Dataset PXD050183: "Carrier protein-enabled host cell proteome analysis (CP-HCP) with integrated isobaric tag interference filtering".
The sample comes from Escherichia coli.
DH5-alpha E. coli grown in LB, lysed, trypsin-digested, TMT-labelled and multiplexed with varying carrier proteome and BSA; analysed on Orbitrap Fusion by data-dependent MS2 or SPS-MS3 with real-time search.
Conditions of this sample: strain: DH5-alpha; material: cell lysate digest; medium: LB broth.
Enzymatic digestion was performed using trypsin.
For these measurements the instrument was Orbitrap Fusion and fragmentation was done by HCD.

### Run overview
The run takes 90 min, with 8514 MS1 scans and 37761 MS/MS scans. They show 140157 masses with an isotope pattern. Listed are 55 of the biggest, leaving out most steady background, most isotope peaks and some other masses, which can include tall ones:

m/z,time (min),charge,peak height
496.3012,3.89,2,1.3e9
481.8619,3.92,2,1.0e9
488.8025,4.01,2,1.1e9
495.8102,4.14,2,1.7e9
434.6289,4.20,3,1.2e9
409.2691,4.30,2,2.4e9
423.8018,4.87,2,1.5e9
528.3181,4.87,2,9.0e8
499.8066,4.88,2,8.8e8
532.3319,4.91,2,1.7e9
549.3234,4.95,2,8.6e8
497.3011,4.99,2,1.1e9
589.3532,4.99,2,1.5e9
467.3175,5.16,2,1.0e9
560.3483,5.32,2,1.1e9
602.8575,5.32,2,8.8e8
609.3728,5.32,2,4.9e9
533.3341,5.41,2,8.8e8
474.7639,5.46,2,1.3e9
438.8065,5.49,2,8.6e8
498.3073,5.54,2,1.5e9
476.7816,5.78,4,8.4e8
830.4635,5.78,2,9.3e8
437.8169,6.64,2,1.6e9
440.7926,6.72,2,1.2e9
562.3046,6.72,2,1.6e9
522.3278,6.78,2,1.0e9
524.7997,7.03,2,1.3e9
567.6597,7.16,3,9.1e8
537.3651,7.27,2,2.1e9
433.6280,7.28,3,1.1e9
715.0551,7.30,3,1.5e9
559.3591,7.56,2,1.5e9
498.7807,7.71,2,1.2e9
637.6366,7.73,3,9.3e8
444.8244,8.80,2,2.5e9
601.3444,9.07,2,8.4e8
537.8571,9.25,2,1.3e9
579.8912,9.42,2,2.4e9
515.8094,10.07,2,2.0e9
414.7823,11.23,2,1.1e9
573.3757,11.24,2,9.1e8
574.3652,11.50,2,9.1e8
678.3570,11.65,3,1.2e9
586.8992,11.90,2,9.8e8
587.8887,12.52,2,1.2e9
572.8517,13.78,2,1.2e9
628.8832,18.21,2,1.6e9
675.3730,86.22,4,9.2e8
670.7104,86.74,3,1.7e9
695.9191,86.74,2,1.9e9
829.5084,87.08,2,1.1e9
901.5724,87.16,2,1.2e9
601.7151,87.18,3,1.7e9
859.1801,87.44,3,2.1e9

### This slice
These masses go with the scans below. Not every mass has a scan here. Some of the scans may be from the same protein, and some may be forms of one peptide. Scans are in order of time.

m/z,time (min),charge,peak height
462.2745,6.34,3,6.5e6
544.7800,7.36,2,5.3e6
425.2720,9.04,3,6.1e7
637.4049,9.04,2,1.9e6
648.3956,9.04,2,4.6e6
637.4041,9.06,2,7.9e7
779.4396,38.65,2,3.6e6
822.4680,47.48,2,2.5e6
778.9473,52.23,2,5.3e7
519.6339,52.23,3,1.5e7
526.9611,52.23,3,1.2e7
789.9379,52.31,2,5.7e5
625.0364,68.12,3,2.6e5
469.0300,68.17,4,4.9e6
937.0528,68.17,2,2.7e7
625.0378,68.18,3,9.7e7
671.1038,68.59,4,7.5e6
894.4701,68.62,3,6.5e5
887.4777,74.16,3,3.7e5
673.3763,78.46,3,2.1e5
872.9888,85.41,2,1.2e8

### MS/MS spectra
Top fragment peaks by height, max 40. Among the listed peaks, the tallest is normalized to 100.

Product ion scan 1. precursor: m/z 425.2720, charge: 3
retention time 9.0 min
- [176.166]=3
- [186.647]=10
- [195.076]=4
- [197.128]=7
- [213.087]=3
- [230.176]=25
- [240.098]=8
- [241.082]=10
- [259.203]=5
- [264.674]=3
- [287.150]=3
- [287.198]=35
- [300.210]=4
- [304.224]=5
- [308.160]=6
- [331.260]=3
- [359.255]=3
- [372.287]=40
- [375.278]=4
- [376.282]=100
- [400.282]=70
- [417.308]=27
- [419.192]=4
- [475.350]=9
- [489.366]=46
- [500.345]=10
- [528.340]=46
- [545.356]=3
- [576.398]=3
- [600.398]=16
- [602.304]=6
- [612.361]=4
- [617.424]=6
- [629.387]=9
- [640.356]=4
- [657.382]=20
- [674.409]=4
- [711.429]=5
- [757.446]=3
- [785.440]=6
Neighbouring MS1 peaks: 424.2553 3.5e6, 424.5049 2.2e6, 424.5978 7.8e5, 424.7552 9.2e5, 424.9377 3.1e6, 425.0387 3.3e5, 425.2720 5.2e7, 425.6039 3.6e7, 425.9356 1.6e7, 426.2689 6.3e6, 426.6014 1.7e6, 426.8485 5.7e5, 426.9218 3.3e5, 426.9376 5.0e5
Peak assignments: y1 +K[+229.1629] = 376.282, y2 +L = 489.366, y3 +Q = 617.424, b1 +[+229.1629]-G = 287.198, b2 +I = 400.282, b3 +Q = 528.340, b4 +E = 657.382, b5 +Q = 785.440, y1-NH3 = 359.255, y3-NH3 = 600.398, b4-NH3 = 640.356, a1 = 259.203, a2 = 372.287, a3 = 500.345, a4 = 629.387, a5 = 757.446
Likeliest peptide: [+229.1629]-GIQEQLK[+229.1629]
Confidence: confident
Source protein: Elongation factor G (fusA, P0A6N0)

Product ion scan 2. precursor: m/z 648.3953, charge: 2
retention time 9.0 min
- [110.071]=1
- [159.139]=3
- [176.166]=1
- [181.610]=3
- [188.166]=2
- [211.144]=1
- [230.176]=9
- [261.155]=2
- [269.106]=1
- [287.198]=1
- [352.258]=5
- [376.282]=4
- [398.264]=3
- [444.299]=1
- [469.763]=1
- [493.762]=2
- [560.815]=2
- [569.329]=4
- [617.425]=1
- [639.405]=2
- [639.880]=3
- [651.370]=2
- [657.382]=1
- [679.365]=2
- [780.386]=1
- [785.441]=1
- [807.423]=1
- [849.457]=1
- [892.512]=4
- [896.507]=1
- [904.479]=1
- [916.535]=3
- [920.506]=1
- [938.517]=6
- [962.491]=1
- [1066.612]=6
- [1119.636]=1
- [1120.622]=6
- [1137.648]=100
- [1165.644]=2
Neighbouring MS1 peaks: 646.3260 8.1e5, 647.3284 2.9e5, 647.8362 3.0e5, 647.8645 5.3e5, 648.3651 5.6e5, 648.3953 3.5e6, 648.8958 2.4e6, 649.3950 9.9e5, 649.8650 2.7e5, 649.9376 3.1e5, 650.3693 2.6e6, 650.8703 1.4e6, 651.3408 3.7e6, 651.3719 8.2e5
Peak assignments: y1 +K[+229.1629] = 376.282, y3 +QL = 617.425, y5 +QE[+21.9819] = 896.507, b1 +[+229.1629]-G = 287.198, b4 +IQE[+21.9819] = 679.365, b5 +Q = 807.423, b6 +L = 920.506, a4 = 651.370, a6 = 892.512, precursor-NH3^2 = 639.880
Likeliest peptide: [+229.1629]-GIQEQLK[+229.1629] + a sodium ion in place of a proton (+21.982 Da) (site open)
Confidence: possible
Source protein: Elongation factor G (fusA, P0A6N0), if the peptide is right

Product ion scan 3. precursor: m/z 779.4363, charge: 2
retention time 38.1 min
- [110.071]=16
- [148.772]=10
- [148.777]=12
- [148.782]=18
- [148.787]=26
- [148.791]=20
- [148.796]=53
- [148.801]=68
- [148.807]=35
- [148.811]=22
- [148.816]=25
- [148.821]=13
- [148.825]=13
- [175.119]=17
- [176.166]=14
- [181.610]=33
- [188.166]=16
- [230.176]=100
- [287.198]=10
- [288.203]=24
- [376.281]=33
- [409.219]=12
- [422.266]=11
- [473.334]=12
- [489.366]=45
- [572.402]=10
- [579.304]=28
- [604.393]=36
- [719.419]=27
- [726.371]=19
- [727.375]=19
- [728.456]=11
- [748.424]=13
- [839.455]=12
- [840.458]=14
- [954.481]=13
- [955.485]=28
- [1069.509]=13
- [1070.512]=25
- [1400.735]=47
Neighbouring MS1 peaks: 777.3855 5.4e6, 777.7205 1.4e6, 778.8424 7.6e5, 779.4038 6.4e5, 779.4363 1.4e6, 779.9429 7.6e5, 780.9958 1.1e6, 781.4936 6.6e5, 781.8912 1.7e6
Peak assignments: y1 +K[+229.1629] = 376.281, y2 +I = 489.366, y3 +D = 604.393, y4 +N[+0.9840] = 719.419, b1 +[+229.1629]-G = 287.198, b3 +YE = 579.304, b4 +F = 726.371, b5 +I = 839.455, b6 +N[+0.9840] = 954.481, b7 +D = 1069.509, a2 = 422.266
Likeliest peptide: [+229.1629]-GYEFIN[+0.9840]DIK[+229.1629]
Confidence: confident
Source protein: Elongation factor G (fusA, P0A6N0)

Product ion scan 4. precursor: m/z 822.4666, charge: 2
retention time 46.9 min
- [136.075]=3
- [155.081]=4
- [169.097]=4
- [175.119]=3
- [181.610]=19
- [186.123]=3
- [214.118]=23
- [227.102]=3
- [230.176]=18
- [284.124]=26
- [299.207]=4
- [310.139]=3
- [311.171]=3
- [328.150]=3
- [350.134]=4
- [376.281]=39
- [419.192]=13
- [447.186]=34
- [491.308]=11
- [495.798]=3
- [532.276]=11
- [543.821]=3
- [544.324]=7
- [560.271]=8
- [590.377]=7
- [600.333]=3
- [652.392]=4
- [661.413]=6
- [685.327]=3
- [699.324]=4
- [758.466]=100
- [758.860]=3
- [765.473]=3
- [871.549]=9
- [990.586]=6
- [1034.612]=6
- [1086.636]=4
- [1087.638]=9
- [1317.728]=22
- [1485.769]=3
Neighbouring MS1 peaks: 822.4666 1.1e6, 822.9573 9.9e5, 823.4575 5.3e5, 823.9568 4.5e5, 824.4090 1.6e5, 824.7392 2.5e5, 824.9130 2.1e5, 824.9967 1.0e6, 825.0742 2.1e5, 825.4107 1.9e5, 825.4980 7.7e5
Peak assignments: y1 +K[+229.1629] = 376.281, y2 +D = 491.308, y3 +V = 590.377, y4 +A = 661.413, y5 +P = 758.466, y6 +I = 871.549, y7 +Y = 1034.612, y10 +PGE = 1317.728, b3 +GGV = 214.118, a3 = 186.123, int PG = 155.081, int PA = 169.097, int PGE = 284.124, int GEY = 350.134, imm Y = 136.075
Likeliest peptide: GGVIPGEYIPAVDK[+229.1629]
Confidence: confident
Source protein: Elongation factor G (fusA, P0A6N0)

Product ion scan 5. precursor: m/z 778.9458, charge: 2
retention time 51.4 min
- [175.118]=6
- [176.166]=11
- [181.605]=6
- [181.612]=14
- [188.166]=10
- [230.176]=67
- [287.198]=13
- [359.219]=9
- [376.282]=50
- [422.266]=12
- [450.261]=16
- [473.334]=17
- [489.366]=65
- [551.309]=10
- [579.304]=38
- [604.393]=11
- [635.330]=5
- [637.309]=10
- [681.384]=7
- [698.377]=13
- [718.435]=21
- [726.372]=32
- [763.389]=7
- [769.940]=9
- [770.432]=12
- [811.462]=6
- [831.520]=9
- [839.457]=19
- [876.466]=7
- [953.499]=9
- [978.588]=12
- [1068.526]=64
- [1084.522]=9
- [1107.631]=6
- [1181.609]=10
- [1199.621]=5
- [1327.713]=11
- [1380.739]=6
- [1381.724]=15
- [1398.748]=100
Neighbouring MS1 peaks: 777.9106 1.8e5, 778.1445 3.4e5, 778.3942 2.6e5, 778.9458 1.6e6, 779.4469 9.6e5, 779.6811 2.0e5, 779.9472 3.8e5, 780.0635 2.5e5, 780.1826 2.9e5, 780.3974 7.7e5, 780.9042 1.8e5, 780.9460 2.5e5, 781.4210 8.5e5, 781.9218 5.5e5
Compared with scan 3, this peptide measures about 0.98 Da lighter. Recurring here: that scan's b1, b3, b4, b5, y1, y2 and y3. Shifted by that mass: that scan's b6 to 953.499, b7 to 1068.526, y4 to 718.435.
Peak assignments: y1 +K[+229.1629] = 376.282, y2 +I = 489.366, y3 +D = 604.393, y4 +N = 718.435, y5 +I = 831.520, y6 +F = 978.588, y7 +E = 1107.631, b1 +[+229.1629]-G = 287.198, b2 +Y = 450.261, b3 +E = 579.304, b4 +F = 726.372, b5 +I = 839.457, b6 +N = 953.499, b7 +D = 1068.526, b8 +I = 1181.609, a2 = 422.266, a3 = 551.309, a4 = 698.377, a5 = 811.462, precursor-H2O^2 = 769.940, precursor-NH3^2 = 770.432
Likeliest peptide: [+229.1629]-GYEFINDIK[+229.1629]
Confidence: confident
Source protein: Elongation factor G (fusA, P0A6N0)

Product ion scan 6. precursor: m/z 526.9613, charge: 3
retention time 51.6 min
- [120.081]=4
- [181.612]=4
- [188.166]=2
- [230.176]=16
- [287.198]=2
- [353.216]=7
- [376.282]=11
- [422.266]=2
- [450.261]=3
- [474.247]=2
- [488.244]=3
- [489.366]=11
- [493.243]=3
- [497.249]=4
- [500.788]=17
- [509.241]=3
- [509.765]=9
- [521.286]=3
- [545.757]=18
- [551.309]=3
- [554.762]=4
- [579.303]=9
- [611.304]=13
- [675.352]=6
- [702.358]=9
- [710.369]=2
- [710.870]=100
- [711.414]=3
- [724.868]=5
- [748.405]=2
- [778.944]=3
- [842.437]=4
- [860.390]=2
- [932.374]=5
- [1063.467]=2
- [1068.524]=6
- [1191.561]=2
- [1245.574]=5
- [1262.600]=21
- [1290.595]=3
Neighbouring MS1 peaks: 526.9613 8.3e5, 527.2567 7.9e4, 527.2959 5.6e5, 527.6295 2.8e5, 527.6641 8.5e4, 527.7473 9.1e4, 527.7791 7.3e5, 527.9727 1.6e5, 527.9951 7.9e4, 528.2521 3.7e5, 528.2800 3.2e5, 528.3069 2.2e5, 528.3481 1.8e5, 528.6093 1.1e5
Against scan 5, this peptide measures about 21.99 Da heavier. Shared peaks include that scan's b1, b2, b3, y1 and y2.
Peak assignments: y1 +K[+229.1629] = 376.282, y2 +I = 489.366, y6^2 = 500.788, b1 +[+229.1629]-G = 287.198, b2 +Y = 450.261, b3 +E = 579.303, a2 = 422.266, a3 = 551.309, precursor-NH3^3 = 521.286, imm F = 120.081
Likeliest peptide: [+229.1629]-GYEFINDIK[+229.1629] and a sodium ion in place of a proton (+21.982 Da), position not fixed by the fragments
Confidence: probable
Source protein: Elongation factor G (fusA, P0A6N0)

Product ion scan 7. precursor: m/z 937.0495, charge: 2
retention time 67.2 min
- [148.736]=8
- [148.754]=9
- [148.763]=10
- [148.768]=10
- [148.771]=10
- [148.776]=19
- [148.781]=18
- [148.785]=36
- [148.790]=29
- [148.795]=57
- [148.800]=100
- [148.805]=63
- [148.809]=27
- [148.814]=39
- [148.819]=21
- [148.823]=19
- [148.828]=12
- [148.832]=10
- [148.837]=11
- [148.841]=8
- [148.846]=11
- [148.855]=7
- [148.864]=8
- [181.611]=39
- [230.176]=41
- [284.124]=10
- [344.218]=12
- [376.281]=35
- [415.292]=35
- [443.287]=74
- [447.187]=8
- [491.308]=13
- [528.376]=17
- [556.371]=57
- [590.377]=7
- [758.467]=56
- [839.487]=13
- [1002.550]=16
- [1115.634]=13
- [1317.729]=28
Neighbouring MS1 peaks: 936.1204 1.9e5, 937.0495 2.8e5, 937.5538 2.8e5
Compared with scan 4, the neutral mass is about 229.17 Da heavier. Recurring here: scan 4's y1, y2, y3, y5 and y10. Moved by the same mass: scan 4's b3 to 443.287.
Peak assignments: y1 +K[+229.1629] = 376.281, y2 +D = 491.308, y3 +V = 590.377, y5 +PA = 758.467, y10 = 1317.729, b2 +[+229.1629]-GG = 344.218, b3 +V = 443.287, b4 +I = 556.371, b7 +PGE = 839.487, b8 +Y = 1002.550, b9 +I = 1115.634, a3 = 415.292, a4 = 528.376, int PGE = 284.124
Likeliest peptide: [+229.1629]-GGVIPGEYIPAVDK[+229.1629]
Confidence: confident
Source protein: Elongation factor G (fusA, P0A6N0)

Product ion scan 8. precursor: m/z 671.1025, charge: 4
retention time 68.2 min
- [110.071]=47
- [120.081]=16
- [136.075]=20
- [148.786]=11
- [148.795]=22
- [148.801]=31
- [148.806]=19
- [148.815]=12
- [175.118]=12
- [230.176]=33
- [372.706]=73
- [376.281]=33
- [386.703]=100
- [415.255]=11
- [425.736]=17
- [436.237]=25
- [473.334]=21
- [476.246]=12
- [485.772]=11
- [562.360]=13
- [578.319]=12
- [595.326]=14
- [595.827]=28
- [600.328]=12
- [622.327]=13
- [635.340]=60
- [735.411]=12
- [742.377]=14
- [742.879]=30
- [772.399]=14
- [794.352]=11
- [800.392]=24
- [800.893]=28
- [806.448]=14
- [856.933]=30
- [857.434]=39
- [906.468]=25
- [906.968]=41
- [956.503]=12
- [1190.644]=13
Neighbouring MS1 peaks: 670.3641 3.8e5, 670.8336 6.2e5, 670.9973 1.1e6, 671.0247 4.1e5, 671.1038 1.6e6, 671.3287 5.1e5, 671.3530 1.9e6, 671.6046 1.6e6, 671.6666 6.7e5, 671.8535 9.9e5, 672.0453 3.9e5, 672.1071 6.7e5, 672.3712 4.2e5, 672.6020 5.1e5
Peak assignments: y1 +K[+229.1629] = 376.281, y2 +P = 473.334, y9^2 = 595.326, y11^2 +MY = 742.377, b2 +[+229.1629]-GQ = 415.255, b3 +Y = 578.319, b4 +G = 635.340, b5 +H = 772.399, b5^2 = 386.703, b6^2 +V = 436.237, b7^2 +V = 485.772, imm H = 110.071, imm Y = 136.075
Likeliest peptide: [+229.1629]-GQYGHVVIDMYPLEPGSNPK[+229.1629] with a sodium ion in place of a proton (+21.982 Da); the site is not settled
Confidence: probable
Source protein: Elongation factor G (fusA, P0A6N0)

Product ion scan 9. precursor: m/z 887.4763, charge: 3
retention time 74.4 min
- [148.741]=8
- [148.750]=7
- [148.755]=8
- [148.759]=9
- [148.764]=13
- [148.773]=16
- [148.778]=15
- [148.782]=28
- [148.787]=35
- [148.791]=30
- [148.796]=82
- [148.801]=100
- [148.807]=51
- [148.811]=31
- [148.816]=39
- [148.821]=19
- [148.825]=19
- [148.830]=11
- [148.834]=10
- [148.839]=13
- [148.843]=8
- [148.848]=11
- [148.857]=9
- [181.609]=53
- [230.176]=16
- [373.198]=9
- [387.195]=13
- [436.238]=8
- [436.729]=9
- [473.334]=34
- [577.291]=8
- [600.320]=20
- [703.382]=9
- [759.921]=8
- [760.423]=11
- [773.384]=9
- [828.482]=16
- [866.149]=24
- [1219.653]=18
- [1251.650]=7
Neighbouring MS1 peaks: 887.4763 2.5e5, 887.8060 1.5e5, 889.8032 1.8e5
Peak assignments: y2 +PK[+229.1629] = 473.334, y6 = 828.482, b5 = 773.384, b5^2 = 387.195, b6^2 +V = 436.729, b9^2 +VID = 600.320
Likeliest peptide: [+229.1629]-GQ[+0.9840]YGHVVIDMYPLEPGSNPK[+229.1629]
Confidence: unlikely
Source protein: Elongation factor G (fusA, P0A6N0), if the peptide is right

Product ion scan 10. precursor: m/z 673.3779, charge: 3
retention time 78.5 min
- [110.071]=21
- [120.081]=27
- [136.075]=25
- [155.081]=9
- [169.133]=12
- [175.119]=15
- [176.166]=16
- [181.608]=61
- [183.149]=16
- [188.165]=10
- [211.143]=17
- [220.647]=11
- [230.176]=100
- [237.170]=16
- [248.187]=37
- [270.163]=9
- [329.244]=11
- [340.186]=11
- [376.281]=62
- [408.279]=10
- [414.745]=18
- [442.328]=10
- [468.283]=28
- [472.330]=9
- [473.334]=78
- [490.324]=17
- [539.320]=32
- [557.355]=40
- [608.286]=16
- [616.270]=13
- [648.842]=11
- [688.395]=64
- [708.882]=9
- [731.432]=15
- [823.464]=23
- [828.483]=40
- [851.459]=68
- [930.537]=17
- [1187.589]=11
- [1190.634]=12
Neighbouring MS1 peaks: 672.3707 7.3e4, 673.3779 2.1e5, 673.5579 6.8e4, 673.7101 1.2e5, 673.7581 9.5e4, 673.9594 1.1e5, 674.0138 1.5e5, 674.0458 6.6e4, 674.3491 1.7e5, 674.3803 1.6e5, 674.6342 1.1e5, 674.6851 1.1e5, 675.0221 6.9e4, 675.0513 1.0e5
Peak assignments: y1 +K[+229.1629] = 376.281, y2 +P = 473.334, y2^2 = 237.170, y5 +GSN = 731.432, y6 +P = 828.483, y6^2 = 414.745, b1 +[+229.1629]-V = 329.244, b2 +I = 442.328, b3 +D = 557.355, b4 +M = 688.395, b5 +Y = 851.459, b8 +PLE = 1190.634, a5 = 823.464, int PG = 155.081, imm Y = 136.075
Likeliest peptide: [+229.1629]-VIDMYPLEPGSNPK[+229.1629]
Confidence: confident
Source protein: Elongation factor G (fusA, P0A6N0)

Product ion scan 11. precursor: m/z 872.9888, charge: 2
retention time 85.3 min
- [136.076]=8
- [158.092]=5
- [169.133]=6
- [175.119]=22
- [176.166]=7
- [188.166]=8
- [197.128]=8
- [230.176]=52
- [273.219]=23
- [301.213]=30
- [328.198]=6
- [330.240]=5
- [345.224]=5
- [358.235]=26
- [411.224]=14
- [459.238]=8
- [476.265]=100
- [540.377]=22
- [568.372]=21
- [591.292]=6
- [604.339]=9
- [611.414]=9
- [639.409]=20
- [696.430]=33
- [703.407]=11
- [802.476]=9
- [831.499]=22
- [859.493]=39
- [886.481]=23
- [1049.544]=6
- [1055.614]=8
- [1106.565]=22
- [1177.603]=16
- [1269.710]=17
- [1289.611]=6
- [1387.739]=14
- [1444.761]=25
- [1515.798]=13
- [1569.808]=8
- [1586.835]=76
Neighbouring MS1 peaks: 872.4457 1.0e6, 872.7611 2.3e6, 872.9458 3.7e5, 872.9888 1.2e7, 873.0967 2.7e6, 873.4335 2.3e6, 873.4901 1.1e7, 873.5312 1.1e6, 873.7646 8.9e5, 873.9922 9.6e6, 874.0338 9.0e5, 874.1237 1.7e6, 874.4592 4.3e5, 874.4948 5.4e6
Peak assignments: y1 +R = 175.119, y3 +GI = 345.224, y4 +M = 476.265, y5 +D = 591.292, y8 +PVV = 886.481, y9 +Y = 1049.544, y10 +G = 1106.565, y11 +A = 1177.603, y13 +PL = 1387.739, y14 +G = 1444.761, b5 = 639.409, b6 +G = 696.430, b7 +Y = 859.493, b9 +PV = 1055.614, b11 +VD = 1269.710, y1-NH3 = 158.092, y3-NH3 = 328.198, y4-NH3 = 459.238, int PV-CO = 169.133, int PV = 197.128, int PVVD = 411.224, imm Y = 136.076
Likeliest peptide: [+229.1629]-AGPLAGYPVVDMGIR
Confidence: confident
Source protein: Elongation factor G (fusA, P0A6N0)

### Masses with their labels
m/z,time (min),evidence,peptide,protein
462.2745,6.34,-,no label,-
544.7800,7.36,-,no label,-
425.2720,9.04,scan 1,[+229.1629]-GIQEQLK[+229.1629],fusA
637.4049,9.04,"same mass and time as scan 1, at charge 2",[+229.1629]-GIQEQLK[+229.1629],fusA
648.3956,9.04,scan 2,"[+229.1629]-GIQEQLK[+229.1629] and a sodium ion in place of a proton (+21.982 Da), position not fixed by the fragments (only a guess)","fusA, if the peptide is right"
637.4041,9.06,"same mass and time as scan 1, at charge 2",[+229.1629]-GIQEQLK[+229.1629],fusA
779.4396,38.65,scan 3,[+229.1629]-GYEFIN[+0.9840]DIK[+229.1629],fusA
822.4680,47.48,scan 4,GGVIPGEYIPAVDK[+229.1629],fusA
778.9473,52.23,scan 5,[+229.1629]-GYEFINDIK[+229.1629],fusA
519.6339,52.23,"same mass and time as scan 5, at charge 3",[+229.1629]-GYEFINDIK[+229.1629],fusA
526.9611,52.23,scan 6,"[+229.1629]-GYEFINDIK[+229.1629] plus a sodium ion in place of a proton (+21.982 Da), site not determined",fusA
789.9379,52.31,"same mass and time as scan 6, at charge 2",[+229.1629]-GYEFINDIK[+229.1629] with a sodium ion in place of a proton (+21.982 Da) (unlocalised),fusA
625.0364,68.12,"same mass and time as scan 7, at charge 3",[+229.1629]-GGVIPGEYIPAVDK[+229.1629],fusA
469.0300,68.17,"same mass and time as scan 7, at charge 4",[+229.1629]-GGVIPGEYIPAVDK[+229.1629],fusA
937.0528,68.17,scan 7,[+229.1629]-GGVIPGEYIPAVDK[+229.1629],fusA
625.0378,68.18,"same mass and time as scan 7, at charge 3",[+229.1629]-GGVIPGEYIPAVDK[+229.1629],fusA
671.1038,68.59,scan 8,"[+229.1629]-GQYGHVVIDMYPLEPGSNPK[+229.1629], carrying a sodium ion in place of a proton (+21.982 Da) at an undetermined site",fusA
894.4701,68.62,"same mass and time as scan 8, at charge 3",[+229.1629]-GQYGHVVIDMYPLEPGSNPK[+229.1629] + a sodium ion in place of a proton (+21.982 Da) (site open),fusA
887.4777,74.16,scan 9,[+229.1629]-GQ[+0.9840]YGHVVIDMYPLEPGSNPK[+229.1629] (only a guess),"fusA, if the peptide is right"
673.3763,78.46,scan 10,[+229.1629]-VIDMYPLEPGSNPK[+229.1629],fusA
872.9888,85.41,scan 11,[+229.1629]-AGPLAGYPVVDMGIR,fusA

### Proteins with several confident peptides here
- Scans 1, 3, 4, 5, 6, 7, 8, 10 and 11: 6 peptides of Elongation factor G (fusA, P0A6N0). These scans cover residues 513-577 of its 704 residues. Scans 2 and 9 may belong here too.